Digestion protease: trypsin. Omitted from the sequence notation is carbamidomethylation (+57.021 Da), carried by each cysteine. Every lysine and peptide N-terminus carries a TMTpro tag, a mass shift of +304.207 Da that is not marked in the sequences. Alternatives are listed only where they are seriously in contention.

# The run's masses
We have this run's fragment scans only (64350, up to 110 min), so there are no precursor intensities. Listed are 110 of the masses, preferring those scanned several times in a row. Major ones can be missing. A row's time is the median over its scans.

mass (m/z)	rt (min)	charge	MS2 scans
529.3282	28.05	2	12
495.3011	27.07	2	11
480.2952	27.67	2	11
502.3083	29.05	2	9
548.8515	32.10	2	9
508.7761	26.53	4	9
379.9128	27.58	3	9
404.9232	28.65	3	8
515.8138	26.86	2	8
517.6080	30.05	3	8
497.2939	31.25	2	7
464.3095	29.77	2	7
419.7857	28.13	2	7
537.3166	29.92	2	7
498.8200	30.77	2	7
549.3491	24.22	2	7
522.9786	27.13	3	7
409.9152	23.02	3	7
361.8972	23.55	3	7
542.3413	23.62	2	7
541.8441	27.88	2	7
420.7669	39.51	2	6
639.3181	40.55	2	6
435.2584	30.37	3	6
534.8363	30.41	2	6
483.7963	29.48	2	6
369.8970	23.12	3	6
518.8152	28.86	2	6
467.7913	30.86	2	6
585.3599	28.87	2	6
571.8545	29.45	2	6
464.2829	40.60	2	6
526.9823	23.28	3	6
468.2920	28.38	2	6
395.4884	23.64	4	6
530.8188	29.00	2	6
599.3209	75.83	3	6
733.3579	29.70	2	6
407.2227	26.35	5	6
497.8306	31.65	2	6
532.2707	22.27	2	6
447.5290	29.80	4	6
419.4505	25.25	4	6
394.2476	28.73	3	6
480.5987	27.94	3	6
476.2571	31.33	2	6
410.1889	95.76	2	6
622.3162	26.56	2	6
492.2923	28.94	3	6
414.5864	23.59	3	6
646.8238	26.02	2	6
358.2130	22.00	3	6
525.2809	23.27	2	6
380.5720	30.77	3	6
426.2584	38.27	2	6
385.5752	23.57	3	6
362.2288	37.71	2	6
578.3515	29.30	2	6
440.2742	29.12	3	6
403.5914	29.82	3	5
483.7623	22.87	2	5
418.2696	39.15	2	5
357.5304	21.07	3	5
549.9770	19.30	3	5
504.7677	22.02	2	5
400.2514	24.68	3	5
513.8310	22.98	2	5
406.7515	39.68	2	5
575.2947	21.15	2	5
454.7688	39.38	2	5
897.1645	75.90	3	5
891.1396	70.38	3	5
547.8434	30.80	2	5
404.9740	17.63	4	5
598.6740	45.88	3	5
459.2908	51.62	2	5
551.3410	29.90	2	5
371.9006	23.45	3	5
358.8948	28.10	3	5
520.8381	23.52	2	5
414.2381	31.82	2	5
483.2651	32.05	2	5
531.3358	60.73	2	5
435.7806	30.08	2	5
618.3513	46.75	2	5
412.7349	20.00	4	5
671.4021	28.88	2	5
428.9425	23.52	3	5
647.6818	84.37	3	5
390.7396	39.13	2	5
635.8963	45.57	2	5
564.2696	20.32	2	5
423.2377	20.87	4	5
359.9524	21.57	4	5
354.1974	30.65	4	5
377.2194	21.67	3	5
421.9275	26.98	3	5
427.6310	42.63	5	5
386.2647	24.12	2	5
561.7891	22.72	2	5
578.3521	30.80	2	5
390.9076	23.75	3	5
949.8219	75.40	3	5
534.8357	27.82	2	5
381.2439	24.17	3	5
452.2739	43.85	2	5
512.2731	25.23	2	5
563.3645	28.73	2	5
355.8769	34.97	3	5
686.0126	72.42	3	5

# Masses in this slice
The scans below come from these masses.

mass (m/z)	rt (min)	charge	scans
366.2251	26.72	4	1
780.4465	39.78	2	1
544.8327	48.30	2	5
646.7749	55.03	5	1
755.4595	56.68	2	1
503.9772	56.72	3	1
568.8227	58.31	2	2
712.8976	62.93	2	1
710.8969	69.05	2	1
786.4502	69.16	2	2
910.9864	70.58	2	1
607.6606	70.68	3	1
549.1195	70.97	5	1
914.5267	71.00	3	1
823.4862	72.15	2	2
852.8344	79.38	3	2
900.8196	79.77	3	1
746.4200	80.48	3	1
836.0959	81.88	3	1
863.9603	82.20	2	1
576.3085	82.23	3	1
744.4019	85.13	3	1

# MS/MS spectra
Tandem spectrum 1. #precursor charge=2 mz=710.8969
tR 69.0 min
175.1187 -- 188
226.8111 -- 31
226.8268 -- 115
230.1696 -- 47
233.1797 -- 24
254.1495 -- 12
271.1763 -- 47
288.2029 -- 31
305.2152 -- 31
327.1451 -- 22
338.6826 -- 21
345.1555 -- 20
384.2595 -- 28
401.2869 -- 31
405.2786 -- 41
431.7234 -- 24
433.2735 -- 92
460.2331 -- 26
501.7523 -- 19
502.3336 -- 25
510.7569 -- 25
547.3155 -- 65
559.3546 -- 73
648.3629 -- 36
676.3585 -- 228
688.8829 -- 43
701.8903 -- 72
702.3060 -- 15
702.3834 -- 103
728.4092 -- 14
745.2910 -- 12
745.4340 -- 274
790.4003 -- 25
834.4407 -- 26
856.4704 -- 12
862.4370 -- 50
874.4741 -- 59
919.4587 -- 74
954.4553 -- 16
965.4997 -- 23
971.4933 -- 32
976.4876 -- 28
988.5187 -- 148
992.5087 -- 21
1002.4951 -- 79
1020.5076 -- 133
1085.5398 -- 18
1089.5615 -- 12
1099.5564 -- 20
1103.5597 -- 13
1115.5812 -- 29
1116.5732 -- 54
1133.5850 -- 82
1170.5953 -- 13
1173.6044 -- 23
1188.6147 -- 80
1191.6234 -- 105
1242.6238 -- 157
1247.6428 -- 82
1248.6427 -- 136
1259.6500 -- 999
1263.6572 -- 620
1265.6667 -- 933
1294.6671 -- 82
Peptide call: QNEWGTLLR [confident, 99%]
Peaks accounted for: y1 (175.1187); y2 (288.2029); y3 (401.2869); y4 (502.3336); y5 (559.3546); y6 (745.4340); y7 (874.4741); y8 (988.5187); b1 (433.2735); b2 (547.3155); b3 (676.3585); b4 (862.4370); b5 (919.4587); b6 (1020.5076); b7 (1133.5850); y2-NH3 (271.1763); y3-NH3 (384.2595); y6-NH3 (728.4092); y7-H2O (856.4704); y8-NH3 (971.4933); b6-H2O (1002.4951); b7-H2O (1115.5812); b7-NH3 (1116.5732); a1 (405.2786); a3 (648.3629); a4 (834.4407); a6 (992.5087); precursor-H2O²⁺ (701.8903); precursor-NH3²⁺ (702.3834); WGT-H2O internal (327.1451); WGT internal (345.1555); whole tag (305.2152)

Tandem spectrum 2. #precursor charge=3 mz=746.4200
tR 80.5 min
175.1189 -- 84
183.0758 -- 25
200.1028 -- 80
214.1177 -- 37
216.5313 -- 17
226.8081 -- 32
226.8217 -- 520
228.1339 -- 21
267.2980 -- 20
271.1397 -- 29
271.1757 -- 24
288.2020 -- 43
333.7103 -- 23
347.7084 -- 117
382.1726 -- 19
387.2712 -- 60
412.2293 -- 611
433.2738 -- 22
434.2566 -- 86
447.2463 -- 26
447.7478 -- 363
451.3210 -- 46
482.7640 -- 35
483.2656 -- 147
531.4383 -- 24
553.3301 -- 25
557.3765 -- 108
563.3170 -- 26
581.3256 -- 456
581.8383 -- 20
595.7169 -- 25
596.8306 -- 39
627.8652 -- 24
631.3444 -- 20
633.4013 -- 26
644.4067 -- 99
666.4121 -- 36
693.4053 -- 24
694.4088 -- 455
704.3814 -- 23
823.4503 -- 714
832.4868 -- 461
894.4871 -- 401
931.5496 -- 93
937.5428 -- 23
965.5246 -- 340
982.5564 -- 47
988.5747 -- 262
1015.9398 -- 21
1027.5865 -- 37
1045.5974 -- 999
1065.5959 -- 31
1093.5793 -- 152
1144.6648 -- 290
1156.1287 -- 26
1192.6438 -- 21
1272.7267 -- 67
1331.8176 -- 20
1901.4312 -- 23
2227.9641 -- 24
Peptide call: EFIEAAQVGGVSTSGIVIR [confident, 99%]
Peaks accounted for: y1 (175.1189); y2 (288.2020); y3 (387.2712); y5 (557.3765); y6 (644.4067); y8 (832.4868); y9 (931.5496); y10 (988.5747); y11 (1045.5974); y12 (1144.6648); y13 (1272.7267); b1 (434.2566); b2 (581.3256); b3 (694.4088); b4 (823.4503); b5 (894.4871); b6 (965.5246); b7 (1093.5793); b8 (1192.6438); y2-NH3 (271.1757); y11-H2O (1027.5865); y13-H2O²⁺ (627.8652); b2-H2O (563.3170); a2 (553.3301); a3 (666.4121); AQ internal (200.1028); VGG internal (214.1177); QV internal (228.1339); AAQ internal (271.1397)

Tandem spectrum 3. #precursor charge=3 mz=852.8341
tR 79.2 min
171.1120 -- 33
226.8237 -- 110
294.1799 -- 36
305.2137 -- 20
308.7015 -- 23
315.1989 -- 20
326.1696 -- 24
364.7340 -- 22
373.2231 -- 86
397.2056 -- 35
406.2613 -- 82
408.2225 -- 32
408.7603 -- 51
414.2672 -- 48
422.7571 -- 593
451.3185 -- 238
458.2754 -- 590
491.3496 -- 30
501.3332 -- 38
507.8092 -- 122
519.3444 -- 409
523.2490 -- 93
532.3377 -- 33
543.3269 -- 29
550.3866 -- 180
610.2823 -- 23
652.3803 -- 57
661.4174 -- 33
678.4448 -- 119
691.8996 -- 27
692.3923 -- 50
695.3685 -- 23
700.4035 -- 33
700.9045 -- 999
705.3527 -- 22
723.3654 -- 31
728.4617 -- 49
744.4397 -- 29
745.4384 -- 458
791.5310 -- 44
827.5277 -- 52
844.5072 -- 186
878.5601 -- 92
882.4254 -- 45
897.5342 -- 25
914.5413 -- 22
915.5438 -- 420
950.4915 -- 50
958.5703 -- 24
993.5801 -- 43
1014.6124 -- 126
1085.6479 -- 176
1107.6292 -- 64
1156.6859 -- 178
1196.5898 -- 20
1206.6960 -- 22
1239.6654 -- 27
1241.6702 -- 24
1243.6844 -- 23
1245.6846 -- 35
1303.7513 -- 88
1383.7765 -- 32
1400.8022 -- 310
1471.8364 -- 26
Peptide call: TIPEVAVAAPPVNDSLQVK [confident, 99%]
Peaks accounted for: y1 (451.3185); y2 (550.3866); y3 (678.4448); y4 (791.5310); y5 (878.5601); y6 (993.5801); y7 (1107.6292); y8 (1206.6960); y9 (1303.7513); y9²⁺ (652.3803); y10 (1400.8022); y10²⁺ (700.9045); y11 (1471.8364); b1 (406.2613); b2 (519.3444); b4 (745.4384); b5 (844.5072); b6 (915.5438); b7 (1014.6124); b8 (1085.6479); b9 (1156.6859); y3-NH3 (661.4174); y10-NH3 (1383.7765); y10-H2O²⁺ (691.8996); y10-NH3²⁺ (692.3923); b2-H2O (501.3332); b6-H2O (897.5342); a2 (491.3496); VA internal (171.1120); PPV internal (294.1799); PEV internal (326.1696); PEVA internal (397.2056); PPVN internal (408.2225); PPVND internal (523.2490); PPVNDS internal (610.2823); whole tag (305.2137)

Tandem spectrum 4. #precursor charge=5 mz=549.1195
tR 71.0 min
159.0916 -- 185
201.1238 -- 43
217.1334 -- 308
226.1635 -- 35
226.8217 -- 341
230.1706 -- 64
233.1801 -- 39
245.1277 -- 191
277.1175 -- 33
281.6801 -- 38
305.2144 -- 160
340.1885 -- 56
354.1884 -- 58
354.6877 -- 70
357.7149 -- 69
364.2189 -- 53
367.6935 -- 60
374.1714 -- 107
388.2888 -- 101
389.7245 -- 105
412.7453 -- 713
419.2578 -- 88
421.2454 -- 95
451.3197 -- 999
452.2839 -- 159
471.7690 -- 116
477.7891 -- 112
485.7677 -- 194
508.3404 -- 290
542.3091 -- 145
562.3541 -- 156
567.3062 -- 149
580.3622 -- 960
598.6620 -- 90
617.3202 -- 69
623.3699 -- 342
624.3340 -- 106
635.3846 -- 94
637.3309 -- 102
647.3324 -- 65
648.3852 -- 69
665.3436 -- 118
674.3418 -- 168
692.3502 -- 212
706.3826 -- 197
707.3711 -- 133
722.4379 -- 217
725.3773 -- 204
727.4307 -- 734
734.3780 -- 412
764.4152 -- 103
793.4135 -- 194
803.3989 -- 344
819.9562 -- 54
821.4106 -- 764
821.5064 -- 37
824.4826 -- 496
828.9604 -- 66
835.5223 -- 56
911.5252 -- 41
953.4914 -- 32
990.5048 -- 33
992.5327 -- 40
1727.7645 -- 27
Peptide call: FDGTVEVKDGHLIVN[Deamidated]GK [confident, 99%]
Peaks accounted for: y1 (451.3197); y1²⁺ (226.1635); y2 (508.3404); y3 (623.3699); y4 (722.4379); y5 (835.5223); b1 (452.2839); b2 (567.3062); b3 (624.3340); b4 (725.3773); b6 (953.4914); b10²⁺ (828.9604); b11³⁺ (598.6620); b16³⁺ (764.4152); b4-H2O (707.3711); b10-H2O²⁺ (819.9562); whole tag (305.2144)

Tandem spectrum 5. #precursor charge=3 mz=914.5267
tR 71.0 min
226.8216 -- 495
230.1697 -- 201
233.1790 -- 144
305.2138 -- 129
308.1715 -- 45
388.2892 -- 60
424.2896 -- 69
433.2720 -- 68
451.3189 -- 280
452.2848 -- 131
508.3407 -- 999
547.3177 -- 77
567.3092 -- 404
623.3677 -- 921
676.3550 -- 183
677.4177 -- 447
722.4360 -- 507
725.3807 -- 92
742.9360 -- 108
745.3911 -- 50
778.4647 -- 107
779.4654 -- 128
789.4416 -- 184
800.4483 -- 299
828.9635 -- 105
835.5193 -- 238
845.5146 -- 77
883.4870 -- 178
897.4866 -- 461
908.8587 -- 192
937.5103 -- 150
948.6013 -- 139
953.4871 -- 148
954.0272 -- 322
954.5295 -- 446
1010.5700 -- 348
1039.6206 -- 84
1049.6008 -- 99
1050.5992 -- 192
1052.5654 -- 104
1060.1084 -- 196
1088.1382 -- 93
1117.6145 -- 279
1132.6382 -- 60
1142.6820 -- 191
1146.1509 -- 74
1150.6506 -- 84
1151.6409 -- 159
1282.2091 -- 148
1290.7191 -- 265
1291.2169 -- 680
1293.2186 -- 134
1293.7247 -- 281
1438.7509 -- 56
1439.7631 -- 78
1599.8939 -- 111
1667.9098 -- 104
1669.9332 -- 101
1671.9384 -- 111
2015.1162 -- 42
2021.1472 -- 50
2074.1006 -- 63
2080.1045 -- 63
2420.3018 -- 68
The same neutral mass as scan 4, at another charge and at about the same time. Recurring here: scan 4's b4, b6, b10²⁺, y1, y2, y3, y4 and y5.
Peptide call: FDGTVEVKDGHLIVN[Deamidated]GK [confident, 99%]
Peaks accounted for: y1 (451.3189); y2 (508.3407); y3 (623.3677); y4 (722.4360); y5 (835.5193); y6 (948.6013); y8 (1142.6820); y10²⁺ (845.5146); y15²⁺ (1088.1382); b1 (452.2848); b2 (567.3092); b4 (725.3807); b6 (953.4871); b7 (1052.5654); b8²⁺ (742.9360); b9 (1599.8939); b9²⁺ (800.4483); b10²⁺ (828.9635); b11²⁺ (897.4866); b12²⁺ (954.0272); b13²⁺ (1010.5700); b14²⁺ (1060.1084); b15²⁺ (1117.6145); a1 (424.2896); precursor-NH3³⁺ (908.8587); GHL internal (308.1715); whole tag (305.2138); b12²⁺ M+1 (954.5295)

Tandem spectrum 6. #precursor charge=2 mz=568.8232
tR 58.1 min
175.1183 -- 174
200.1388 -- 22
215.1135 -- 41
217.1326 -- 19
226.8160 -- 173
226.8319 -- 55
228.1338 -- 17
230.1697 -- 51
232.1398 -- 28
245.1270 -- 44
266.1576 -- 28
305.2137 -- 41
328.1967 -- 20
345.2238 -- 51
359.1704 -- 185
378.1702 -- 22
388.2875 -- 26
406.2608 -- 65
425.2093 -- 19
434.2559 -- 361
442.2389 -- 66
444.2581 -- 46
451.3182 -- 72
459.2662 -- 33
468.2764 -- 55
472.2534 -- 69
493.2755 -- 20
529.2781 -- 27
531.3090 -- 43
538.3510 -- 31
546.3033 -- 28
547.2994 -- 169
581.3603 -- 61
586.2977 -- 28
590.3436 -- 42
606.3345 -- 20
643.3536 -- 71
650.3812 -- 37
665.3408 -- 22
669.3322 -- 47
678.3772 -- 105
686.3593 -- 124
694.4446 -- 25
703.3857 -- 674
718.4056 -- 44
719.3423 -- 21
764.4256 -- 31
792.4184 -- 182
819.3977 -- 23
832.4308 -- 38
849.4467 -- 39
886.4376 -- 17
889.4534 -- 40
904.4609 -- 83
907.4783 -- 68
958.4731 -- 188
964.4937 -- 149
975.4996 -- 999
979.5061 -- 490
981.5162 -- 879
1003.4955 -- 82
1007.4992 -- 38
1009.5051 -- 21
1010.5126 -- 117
Peptide call: EPFNLGR [confident, 99%]
Peaks accounted for: y1 (175.1183); y2 (232.1398); y3 (345.2238); y4 (459.2662); y5 (606.3345); y6 (703.3857); b1 (434.2559); b2 (531.3090); b3 (678.3772); b4 (792.4184); y2-NH3 (215.1135); y3-NH3 (328.1967); y4-NH3 (442.2389); y6-NH3 (686.3593); a1 (406.2608); a3 (650.3812); a4 (764.4256); PFN internal (359.1704); PFNL internal (472.2534); PFNLG internal (529.2781); whole tag (305.2137)

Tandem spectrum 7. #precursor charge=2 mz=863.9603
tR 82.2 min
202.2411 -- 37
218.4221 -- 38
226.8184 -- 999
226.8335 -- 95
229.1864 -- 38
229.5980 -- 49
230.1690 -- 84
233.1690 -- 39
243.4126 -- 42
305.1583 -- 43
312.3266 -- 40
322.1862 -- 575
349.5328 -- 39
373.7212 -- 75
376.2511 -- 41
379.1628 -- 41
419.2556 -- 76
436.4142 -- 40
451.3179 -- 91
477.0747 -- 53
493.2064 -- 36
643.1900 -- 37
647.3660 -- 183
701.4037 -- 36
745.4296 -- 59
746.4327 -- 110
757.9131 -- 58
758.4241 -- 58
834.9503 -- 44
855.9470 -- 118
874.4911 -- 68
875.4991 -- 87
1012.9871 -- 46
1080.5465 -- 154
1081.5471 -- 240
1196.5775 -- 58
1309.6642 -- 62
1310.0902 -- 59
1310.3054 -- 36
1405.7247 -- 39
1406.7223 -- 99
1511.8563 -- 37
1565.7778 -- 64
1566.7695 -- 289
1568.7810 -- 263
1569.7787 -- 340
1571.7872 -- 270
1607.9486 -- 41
Peptide call: NIDVQMALTDFR [fairly confident, 90%]
Peaks accounted for: y2 (322.1862); y9 (1080.5465); b1 (419.2556); b3 (647.3660); b4 (746.4327); b5 (874.4911); b10 (1405.7247); y2-NH3 (305.1583)

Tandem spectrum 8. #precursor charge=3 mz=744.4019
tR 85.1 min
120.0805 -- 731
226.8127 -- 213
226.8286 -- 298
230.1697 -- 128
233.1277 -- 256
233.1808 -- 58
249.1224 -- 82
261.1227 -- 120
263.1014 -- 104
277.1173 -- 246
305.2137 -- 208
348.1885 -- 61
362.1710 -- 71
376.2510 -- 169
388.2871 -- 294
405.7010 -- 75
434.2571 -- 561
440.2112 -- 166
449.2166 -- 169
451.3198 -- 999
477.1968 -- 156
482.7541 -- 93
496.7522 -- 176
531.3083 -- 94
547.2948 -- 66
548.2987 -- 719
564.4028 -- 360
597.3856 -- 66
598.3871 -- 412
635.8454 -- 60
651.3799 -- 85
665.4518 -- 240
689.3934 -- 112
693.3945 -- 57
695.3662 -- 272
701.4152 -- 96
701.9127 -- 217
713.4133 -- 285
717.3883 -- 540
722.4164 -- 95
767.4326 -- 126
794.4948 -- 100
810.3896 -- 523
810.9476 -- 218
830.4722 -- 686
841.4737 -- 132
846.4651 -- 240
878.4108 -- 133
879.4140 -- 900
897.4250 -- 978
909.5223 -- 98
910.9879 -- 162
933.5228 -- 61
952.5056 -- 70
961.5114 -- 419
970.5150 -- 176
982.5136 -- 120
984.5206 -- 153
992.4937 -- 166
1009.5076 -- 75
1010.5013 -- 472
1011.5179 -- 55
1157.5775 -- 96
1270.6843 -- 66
Peptide call: EPWLMPYTDETLK [confident, 99%]
Peaks accounted for: y1 (451.3198); y2 (564.4028); y3 (665.4518); y4 (794.4948); y5 (909.5223); y8 (1270.6843); y8²⁺ (635.8454); b1 (434.2571); b2 (531.3083); b3 (717.3883); b4 (830.4722); b5 (961.5114); a3 (689.3934); a5 (933.5228); PYT internal (362.1710); PYTD internal (477.1968); whole tag (305.2137)
Further peaks fit a co-eluting peptide: AGDFDSLFEASMKEQDFK [z=4] - b3 (548.2987); y2 (598.3871); b4 (695.3662); y3 (713.4133); b5 (810.3896); y4 (841.4737); b6 (897.4250); y5 (970.5150); b8 (1157.5775)

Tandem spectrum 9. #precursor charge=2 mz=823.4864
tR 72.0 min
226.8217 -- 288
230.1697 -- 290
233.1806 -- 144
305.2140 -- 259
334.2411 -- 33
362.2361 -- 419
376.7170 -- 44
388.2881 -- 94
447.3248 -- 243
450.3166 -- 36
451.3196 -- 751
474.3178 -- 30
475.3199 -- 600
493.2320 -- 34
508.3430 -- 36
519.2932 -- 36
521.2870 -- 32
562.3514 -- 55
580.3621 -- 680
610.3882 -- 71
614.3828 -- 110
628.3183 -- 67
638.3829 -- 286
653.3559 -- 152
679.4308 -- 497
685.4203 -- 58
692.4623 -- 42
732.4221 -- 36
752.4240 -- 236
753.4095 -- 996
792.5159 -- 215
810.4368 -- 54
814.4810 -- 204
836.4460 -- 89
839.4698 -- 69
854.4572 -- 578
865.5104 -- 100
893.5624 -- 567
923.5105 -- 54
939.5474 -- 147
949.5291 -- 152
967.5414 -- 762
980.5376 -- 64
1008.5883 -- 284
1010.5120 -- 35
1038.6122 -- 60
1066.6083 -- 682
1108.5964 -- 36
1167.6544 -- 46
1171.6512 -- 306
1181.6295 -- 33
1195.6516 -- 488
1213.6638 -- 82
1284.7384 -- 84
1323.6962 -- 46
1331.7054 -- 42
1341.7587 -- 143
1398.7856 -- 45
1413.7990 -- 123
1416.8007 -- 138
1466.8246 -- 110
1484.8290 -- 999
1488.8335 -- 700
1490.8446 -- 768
Peptide call: GIYDTLVEK [confident, 99%]
Peaks accounted for: y1 (451.3196); y2 (580.3621); y3 (679.4308); y4 (792.5159); y5 (893.5624); y6 (1008.5883); y7 (1171.6512); y8 (1284.7384); b1 (362.2361); b2 (475.3199); b3 (638.3829); b4 (753.4095); b5 (854.4572); b6 (967.5414); b7 (1066.6083); b8 (1195.6516); y2-H2O (562.3514); b5-H2O (836.4460); b6-H2O (949.5291); a1 (334.2411); a2 (447.3248); a3 (610.3882); a6 (939.5474); a7 (1038.6122); a8 (1167.6544); precursor-H2O²⁺ (814.4810); IYDT internal (493.2320); whole tag (305.2140)
Further peaks fit a co-eluting peptide: YNAVIDQM[Oxidation]LEEGTAYK [z=3] - y2 (614.3828); b3 (653.3559); y3 (685.4203); b4 (752.4240); b5 (865.5104); b6 (980.5376); b7 (1108.5964)

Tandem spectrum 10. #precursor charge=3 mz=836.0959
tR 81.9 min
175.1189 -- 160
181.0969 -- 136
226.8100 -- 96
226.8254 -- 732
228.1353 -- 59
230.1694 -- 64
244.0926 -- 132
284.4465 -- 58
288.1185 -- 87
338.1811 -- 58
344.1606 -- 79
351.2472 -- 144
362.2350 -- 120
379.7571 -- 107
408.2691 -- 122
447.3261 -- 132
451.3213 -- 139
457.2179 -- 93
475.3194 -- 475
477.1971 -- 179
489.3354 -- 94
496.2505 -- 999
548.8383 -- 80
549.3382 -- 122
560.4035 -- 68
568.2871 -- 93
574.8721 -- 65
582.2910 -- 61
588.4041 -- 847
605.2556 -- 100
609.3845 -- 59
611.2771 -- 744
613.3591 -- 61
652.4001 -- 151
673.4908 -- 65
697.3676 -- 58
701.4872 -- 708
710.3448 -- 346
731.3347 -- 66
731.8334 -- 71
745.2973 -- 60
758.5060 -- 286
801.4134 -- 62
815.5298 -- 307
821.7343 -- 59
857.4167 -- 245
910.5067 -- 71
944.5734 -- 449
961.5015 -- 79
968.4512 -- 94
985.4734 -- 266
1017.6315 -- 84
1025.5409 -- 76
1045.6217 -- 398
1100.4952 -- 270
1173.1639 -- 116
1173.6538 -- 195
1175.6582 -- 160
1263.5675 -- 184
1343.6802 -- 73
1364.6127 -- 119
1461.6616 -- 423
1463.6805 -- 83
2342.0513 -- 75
Peptide call: GILLGGETPTYDQFVN[Deamidated]GTYR [confident, 99%]
Peaks accounted for: y1 (175.1189); y2 (338.1811); y4 (496.2505); y5 (611.2771); y6 (710.3448); y7 (857.4167); y8 (985.4734); y9 (1100.4952); y10 (1263.5675); y11 (1364.6127); y12 (1461.6616); y12²⁺ (731.3347); b1 (362.2350); b2 (475.3194); b3 (588.4041); b4 (701.4872); b5 (758.5060); b6 (815.5298); b7 (944.5734); b8 (1045.6217); y8-NH3 (968.4512); a2 (447.3261); a3 (560.4035); a4 (673.4908); a8 (1017.6315); LGG internal (228.1353); DQ internal (244.0926); GET internal (288.1185); PTYD internal (477.1971); PTYDQ internal (605.2556); y12²⁺ M+1 (731.8334)

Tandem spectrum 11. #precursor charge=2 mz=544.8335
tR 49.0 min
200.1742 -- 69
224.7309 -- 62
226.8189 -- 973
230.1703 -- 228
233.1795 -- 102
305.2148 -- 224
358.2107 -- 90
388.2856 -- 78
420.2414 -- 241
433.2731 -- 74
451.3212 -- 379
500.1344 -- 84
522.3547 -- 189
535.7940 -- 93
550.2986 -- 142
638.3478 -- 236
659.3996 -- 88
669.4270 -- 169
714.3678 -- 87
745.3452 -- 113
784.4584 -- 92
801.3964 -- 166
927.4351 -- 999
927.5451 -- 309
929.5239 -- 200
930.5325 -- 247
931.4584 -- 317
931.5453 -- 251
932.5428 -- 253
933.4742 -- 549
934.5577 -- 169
Peptide call: no peptide assigned

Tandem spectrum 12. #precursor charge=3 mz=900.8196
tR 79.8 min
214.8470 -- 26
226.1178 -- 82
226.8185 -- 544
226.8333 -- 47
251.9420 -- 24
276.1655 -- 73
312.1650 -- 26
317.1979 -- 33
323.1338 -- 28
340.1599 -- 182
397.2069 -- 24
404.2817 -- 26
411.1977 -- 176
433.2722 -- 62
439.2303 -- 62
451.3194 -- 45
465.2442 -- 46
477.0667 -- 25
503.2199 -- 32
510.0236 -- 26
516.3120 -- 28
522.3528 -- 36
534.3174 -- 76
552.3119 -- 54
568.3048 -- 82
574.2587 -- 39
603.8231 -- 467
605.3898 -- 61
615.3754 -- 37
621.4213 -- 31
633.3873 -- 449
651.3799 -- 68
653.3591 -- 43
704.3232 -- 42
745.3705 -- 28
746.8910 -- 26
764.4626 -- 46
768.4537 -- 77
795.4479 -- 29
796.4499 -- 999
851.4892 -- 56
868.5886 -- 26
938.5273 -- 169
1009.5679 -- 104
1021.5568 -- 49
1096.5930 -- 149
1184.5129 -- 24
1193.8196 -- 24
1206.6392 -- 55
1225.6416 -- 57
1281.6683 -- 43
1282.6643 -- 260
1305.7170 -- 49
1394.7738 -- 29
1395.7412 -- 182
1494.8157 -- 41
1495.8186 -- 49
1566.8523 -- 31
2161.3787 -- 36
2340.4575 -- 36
Peptide call: QTVYPQNAVIGQ[Deamidated]SASSIVLYTR [confident, 99%]
Peaks accounted for: y2 (276.1655); y3 (439.2303); y4 (552.3119); y5 (651.3799); y6 (764.4626); y7 (851.4892); y8 (938.5273); y9 (1009.5679); y10 (1096.5930); y11 (1225.6416); y12 (1282.6643); y13 (1395.7412); y14 (1494.8157); b1 (433.2722); b2 (534.3174); b3 (633.3873); b4 (796.4499); b6 (1021.5568); b8 (1206.6392); b9 (1305.7170); b2-H2O (516.3120); b3-H2O (615.3754); a3 (605.3898); a4 (768.4537); PQ internal (226.1178); PQN internal (340.1599); PQNA internal (411.1977); YPQN internal (503.2199); y14 M+1 (1495.8186)

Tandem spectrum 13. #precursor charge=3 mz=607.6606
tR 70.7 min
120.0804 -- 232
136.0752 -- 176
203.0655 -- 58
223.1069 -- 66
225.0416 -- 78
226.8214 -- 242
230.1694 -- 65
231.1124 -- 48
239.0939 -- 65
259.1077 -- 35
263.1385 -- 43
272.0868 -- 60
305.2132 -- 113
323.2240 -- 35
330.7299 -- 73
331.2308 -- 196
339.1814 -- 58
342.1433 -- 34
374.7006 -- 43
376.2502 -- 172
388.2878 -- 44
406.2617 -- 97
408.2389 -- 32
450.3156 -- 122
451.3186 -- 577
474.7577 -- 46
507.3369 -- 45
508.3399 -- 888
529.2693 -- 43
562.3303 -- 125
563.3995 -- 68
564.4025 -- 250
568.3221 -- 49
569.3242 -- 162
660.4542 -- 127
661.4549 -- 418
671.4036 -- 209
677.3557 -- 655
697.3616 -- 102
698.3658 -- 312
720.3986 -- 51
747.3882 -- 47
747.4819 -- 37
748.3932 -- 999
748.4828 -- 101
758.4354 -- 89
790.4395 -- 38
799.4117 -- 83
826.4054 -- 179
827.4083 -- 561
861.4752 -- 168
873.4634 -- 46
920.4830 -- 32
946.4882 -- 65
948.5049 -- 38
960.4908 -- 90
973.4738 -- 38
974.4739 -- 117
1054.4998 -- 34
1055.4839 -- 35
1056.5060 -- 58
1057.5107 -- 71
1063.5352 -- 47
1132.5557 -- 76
Peptide call: AWDAISDSYGK [confident, 99%]
Peaks accounted for: y1 (451.3186); y2 (508.3399); y3 (671.4036); y4 (758.4354); y5 (873.4634); y6 (960.4908); b1 (376.2502); b2 (562.3303); b3 (677.3557); b4 (748.3932); b5 (861.4752); b6 (948.5049); b7 (1063.5352); b8-H2O (1132.5557); a4 (720.3986); SD internal (203.0655); imm. Y (136.0752); whole tag (305.2132)

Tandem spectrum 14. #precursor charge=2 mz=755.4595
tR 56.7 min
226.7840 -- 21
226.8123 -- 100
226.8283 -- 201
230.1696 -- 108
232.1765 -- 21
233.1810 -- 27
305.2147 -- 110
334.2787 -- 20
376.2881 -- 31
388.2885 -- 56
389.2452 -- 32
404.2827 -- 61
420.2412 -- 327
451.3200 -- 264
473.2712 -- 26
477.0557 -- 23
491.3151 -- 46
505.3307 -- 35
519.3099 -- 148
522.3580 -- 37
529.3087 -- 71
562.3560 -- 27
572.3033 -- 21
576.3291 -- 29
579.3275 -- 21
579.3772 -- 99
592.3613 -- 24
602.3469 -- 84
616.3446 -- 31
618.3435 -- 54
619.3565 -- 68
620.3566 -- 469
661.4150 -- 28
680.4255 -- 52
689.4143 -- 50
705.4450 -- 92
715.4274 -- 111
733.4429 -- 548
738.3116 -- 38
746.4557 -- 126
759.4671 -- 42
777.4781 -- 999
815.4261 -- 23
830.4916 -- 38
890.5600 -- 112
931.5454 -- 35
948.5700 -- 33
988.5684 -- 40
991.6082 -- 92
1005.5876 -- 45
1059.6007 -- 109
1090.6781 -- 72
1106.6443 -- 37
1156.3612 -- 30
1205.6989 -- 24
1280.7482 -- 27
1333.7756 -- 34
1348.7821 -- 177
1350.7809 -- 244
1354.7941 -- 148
Peptide call: DVTLPTQK [confident, 99%]
Peaks accounted for: y1 (451.3200); y2 (579.3772); y3 (680.4255); y4 (777.4781); y4²⁺ (389.2452); y5 (890.5600); y6 (991.6082); y7 (1090.6781); b1 (420.2412); b2 (519.3099); b3 (620.3566); b4 (733.4429); b5 (830.4916); b6 (931.5454); b7 (1059.6007); y2-NH3 (562.3560); y4-H2O (759.4671); b3-H2O (602.3469); b4-H2O (715.4274); a2 (491.3151); a3 (592.3613); a4 (705.4450); precursor-H2O²⁺ (746.4557); whole tag (305.2147)

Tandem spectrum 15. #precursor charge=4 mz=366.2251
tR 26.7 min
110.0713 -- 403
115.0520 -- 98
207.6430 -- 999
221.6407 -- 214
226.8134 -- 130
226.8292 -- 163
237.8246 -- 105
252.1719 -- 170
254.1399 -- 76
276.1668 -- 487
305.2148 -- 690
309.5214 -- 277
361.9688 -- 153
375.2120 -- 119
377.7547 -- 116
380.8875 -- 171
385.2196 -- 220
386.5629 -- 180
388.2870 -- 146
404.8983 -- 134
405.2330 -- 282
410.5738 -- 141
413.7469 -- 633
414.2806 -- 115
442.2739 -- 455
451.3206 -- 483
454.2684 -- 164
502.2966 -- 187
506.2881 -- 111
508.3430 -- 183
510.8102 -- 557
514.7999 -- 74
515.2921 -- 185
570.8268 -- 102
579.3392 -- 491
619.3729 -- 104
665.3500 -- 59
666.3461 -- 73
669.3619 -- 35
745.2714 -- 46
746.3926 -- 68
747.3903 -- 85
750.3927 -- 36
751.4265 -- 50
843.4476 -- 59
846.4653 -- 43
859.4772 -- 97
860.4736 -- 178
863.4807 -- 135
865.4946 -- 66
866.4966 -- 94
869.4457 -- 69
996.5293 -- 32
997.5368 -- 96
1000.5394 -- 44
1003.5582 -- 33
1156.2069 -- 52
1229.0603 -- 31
Peptide call: HIRDQGK [confident, 99%]
Peaks accounted for: y1 (451.3206); y2 (508.3430); y4 (751.4265); y5²⁺ (454.2684); y6²⁺ (510.8102); b1 (442.2739); b1²⁺ (221.6407); b3³⁺ (237.8246); b4²⁺ (413.7469); b4³⁺ (276.1668); b6²⁺ (506.2881); y3-NH3 (619.3729); y6-NH3²⁺ (502.2966); b4-NH3²⁺ (405.2330); a1 (414.2806); precursor-NH3⁴⁺ (361.9688); IRD internal (385.2196); imm. H (110.0713); whole tag (305.2148)

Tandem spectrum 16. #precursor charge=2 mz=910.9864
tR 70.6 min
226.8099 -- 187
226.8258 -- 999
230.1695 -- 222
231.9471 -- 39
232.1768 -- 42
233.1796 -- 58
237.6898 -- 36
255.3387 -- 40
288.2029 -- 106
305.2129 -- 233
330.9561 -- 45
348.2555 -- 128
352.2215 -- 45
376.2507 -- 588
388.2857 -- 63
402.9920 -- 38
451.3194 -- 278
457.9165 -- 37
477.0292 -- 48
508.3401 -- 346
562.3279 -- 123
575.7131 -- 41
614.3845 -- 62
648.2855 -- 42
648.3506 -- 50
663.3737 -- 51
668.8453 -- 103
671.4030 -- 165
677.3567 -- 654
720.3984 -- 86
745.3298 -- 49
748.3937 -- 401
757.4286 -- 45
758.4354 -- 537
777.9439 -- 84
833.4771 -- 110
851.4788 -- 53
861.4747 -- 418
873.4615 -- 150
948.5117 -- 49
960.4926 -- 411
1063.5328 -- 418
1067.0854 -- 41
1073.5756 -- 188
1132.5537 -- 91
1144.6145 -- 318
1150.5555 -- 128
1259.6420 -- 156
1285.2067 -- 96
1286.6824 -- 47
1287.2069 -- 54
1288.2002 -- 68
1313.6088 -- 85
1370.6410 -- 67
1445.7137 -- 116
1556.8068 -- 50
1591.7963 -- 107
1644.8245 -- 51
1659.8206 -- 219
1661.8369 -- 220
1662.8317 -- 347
The same neutral mass as scan 13, at another charge and at about the same time. The peaks in common include that scan's b6, b7, y1, y2, y3, y4, y5 and y6.
Peptide call: AWDAISDSYGK [confident, 99%]
Peaks accounted for: y1 (451.3194); y2 (508.3401); y3 (671.4030); y4 (758.4354); y5 (873.4615); y6 (960.4926); y7 (1073.5756); y8 (1144.6145); y9 (1259.6420); y10 (1445.7137); b1 (376.2507); b2 (562.3279); b3 (677.3567); b4 (748.3937); b5 (861.4747); b6 (948.5117); b7 (1063.5328); b10 (1370.6410); b8-H2O (1132.5537); a1 (348.2555); a4 (720.3984); a5 (833.4771); whole tag (305.2129)

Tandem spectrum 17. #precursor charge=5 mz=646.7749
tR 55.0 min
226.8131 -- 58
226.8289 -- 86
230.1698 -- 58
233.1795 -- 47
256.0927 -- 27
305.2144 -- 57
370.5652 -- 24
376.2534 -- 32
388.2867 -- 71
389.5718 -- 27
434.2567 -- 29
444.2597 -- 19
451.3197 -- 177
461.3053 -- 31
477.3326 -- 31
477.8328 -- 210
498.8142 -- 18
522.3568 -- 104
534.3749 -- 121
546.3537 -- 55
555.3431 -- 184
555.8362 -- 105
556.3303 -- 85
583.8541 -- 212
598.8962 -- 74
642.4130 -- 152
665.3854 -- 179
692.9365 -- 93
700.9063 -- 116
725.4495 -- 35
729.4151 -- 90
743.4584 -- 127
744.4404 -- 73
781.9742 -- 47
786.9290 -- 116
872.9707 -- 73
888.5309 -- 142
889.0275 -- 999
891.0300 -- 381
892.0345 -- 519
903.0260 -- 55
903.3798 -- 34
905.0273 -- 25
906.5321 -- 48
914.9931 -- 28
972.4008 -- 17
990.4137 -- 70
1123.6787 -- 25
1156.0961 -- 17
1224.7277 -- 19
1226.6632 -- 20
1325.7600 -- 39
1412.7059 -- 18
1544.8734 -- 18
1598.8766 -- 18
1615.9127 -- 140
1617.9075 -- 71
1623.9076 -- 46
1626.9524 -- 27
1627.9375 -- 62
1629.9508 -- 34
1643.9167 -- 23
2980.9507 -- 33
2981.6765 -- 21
Peptide call: EGSVKGYAGDTATTSEIKAK [confident, 99%]
Peaks accounted for: y1 (451.3197); y2 (522.3568); y3²⁺ (477.8328); y4²⁺ (534.3749); y5²⁺ (598.8962); y6²⁺ (642.4130); y7²⁺ (692.9365); y8²⁺ (743.4584); b1 (434.2567); b5²⁺ (555.3431); b6²⁺ (583.8541); b7²⁺ (665.3854); b8²⁺ (700.9063); b9²⁺ (729.4151); b10²⁺ (786.9290); b12²⁺ (872.9707); whole tag (305.2144)

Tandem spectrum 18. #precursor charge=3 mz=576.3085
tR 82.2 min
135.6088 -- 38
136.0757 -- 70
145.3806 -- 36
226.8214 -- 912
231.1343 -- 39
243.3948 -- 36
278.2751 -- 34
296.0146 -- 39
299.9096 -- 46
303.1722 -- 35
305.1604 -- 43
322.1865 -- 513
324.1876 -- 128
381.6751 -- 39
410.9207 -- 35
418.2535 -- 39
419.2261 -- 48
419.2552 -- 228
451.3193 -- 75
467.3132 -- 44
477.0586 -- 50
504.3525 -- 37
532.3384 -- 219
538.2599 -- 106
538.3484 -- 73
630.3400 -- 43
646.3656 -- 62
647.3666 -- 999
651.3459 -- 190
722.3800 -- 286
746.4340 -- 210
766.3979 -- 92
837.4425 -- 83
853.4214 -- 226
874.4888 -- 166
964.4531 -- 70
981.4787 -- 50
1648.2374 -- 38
Same neutral mass as scan 7, at another charge and at about the same time. Shared peaks include scan 7's b1, b3, b4, b5 and y2.
Peptide call: NIDVQMALTDFR [confident, 99%]
Peaks accounted for: y2 (322.1865); y4 (538.2599); y5 (651.3459); y6 (722.3800); y7 (853.4214); y8 (981.4787); b1 (419.2552); b2 (532.3384); b3 (647.3666); b4 (746.4340); b5 (874.4888); y2-NH3 (305.1604); y8-NH3 (964.4531); b3-NH3 (630.3400)

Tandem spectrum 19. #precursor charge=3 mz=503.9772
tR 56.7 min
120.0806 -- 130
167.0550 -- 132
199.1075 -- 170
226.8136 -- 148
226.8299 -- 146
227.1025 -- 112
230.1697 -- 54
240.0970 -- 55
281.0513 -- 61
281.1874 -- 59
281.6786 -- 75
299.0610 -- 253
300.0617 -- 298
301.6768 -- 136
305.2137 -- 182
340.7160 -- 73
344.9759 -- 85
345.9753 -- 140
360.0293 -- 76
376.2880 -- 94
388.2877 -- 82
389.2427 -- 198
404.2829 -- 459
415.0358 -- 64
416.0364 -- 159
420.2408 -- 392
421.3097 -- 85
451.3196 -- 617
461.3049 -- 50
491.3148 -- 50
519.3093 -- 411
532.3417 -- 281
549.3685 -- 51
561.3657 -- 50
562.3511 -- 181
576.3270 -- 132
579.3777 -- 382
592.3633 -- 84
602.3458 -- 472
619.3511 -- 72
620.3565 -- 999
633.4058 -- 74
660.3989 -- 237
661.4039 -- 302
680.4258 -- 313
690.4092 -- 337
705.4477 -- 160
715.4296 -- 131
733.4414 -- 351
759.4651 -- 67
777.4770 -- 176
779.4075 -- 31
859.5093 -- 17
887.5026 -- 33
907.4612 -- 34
Same neutral mass as scan 14, in a different charge state and at about the same time. The peaks in common include scan 14's b2, b3, b4, y1, y2, y3, y4 and y4²⁺.
Peptide call: DVTLPTQK [confident, 99%]
Peaks accounted for: y1 (451.3196); y2 (579.3777); y3 (680.4258); y3²⁺ (340.7160); y4 (777.4770); y4²⁺ (389.2427); b1 (420.2408); b2 (519.3093); b3 (620.3565); b4 (733.4414); y2-H2O (561.3657); y2-NH3 (562.3511); y2-NH3²⁺ (281.6786); y4-H2O (759.4651); b3-H2O (602.3458); b4-H2O (715.4296); a2 (491.3148); a3 (592.3633); a4 (705.4477); PT internal (199.1075); whole tag (305.2137)

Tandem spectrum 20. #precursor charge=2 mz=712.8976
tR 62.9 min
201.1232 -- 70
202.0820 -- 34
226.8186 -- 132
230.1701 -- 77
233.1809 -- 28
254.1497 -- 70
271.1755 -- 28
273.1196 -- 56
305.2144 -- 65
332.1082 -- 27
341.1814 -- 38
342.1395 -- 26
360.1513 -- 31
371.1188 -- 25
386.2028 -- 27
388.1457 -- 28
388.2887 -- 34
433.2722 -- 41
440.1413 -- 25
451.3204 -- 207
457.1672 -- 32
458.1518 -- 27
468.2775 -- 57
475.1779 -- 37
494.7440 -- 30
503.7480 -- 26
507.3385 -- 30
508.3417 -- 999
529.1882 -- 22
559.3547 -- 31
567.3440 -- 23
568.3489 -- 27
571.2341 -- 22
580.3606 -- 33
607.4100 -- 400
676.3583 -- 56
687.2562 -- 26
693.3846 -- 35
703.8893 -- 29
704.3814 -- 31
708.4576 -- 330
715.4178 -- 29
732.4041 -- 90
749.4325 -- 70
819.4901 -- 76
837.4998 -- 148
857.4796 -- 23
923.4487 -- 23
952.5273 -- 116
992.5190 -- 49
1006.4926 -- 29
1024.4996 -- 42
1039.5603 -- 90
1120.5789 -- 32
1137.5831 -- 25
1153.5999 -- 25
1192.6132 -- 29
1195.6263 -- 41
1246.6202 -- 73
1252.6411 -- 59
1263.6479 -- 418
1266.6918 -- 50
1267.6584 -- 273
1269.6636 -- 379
Peptide call: QNEW[Trp->Kynurenin]GTLLR [tentative, 40%]
Peaks accounted for: y5 (559.3547); y6 (749.4325); y8 (992.5190); b1 (433.2722); b3 (676.3583); b5 (923.4487); b6 (1024.4996); b7 (1137.5831); y2-NH3 (271.1755); y6-NH3 (732.4041); b6-H2O (1006.4926); precursor-H2O²⁺ (703.8893); precursor-NH3²⁺ (704.3814); whole tag (305.2144)

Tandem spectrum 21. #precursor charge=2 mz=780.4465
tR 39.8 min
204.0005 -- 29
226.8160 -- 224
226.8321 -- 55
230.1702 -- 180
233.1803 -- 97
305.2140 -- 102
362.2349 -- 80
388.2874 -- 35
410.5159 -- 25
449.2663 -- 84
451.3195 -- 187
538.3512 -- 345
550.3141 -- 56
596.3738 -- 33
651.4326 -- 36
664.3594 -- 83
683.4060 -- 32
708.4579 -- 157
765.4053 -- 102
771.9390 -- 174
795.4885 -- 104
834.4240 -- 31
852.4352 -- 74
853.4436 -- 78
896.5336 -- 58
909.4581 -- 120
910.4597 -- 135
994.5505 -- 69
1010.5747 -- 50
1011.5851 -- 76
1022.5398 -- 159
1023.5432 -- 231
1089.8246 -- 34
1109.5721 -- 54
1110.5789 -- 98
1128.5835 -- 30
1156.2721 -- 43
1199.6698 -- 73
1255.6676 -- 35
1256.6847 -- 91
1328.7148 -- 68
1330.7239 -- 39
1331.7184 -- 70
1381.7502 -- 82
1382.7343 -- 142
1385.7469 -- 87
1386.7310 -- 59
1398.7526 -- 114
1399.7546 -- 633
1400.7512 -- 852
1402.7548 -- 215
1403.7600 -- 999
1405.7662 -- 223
Peptide call: GSTNTSGISK [confident, 99%]
Peaks accounted for: y1 (451.3195); y2 (538.3512); y3 (651.4326); y4 (708.4579); y5 (795.4885); y6 (896.5336); y7 (1010.5747); b1 (362.2349); b2 (449.2663); b3 (550.3141); b4 (664.3594); b5 (765.4053); b6 (852.4352); b7 (909.4581); b8 (1022.5398); b9 (1109.5721); b6-H2O (834.4240); a8 (994.5505); precursor-NH3²⁺ (771.9390); whole tag (305.2140); b6 M+1 (853.4436); b7 M+1 (910.4597)

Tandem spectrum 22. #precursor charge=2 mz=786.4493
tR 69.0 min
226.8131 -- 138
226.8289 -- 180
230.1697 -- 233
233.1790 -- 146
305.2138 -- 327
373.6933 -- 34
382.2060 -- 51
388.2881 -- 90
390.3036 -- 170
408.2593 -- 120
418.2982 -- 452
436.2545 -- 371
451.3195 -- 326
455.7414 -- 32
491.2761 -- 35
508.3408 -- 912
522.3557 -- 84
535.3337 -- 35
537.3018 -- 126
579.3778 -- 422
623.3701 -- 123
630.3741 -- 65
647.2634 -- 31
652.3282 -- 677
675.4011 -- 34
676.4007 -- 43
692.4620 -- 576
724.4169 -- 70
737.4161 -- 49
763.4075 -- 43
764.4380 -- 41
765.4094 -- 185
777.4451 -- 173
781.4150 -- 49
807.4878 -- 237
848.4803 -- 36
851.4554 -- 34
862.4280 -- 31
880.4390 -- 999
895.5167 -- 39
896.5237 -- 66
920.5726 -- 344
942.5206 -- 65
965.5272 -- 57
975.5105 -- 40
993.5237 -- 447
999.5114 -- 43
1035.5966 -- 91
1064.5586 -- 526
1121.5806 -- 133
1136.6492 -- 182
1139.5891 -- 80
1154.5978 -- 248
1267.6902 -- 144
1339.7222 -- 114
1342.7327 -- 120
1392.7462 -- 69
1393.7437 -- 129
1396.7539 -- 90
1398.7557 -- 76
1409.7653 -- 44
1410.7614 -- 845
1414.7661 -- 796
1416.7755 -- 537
Peptide call: MTDLDLAGK [confident, 99%]
Peaks accounted for: y1 (451.3195); y2 (508.3408); y3 (579.3778); y4 (692.4620); y5 (807.4878); y6 (920.5726); y7 (1035.5966); y8 (1136.6492); b1 (436.2545); b2 (537.3018); b3 (652.3282); b4 (765.4094); b5 (880.4390); b6 (993.5237); b7 (1064.5586); b8 (1121.5806); b5-H2O (862.4280); b6-H2O (975.5105); a1 (408.2593); a4 (737.4161); a6 (965.5272); precursor-H2O²⁺ (777.4451); whole tag (305.2138)

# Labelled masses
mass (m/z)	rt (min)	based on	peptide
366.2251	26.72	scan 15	HIRDQGK
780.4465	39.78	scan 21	GSTNTSGISK
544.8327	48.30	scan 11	unlabelled
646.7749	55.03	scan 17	EGSVKGYAGDTATTSEIKAK
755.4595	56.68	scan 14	DVTLPTQK
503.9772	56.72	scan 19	DVTLPTQK
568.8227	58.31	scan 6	EPFNLGR
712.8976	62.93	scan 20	QNEW[Trp->Kynurenin]GTLLR (only a guess)
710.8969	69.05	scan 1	QNEWGTLLR
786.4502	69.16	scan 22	MTDLDLAGK
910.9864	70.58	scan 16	AWDAISDSYGK
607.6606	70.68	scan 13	AWDAISDSYGK
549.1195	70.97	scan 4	FDGTVEVKDGHLIVN[Deamidated]GK
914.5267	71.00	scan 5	FDGTVEVKDGHLIVN[Deamidated]GK
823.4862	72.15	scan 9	GIYDTLVEK
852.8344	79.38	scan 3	TIPEVAVAAPPVNDSLQVK
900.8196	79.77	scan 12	QTVYPQNAVIGQ[Deamidated]SASSIVLYTR
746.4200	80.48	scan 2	EFIEAAQVGGVSTSGIVIR
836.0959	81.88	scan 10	GILLGGETPTYDQFVN[Deamidated]GTYR
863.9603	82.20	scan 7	NIDVQMALTDFR
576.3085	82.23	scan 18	NIDVQMALTDFR
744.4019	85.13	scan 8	EPWLMPYTDETLK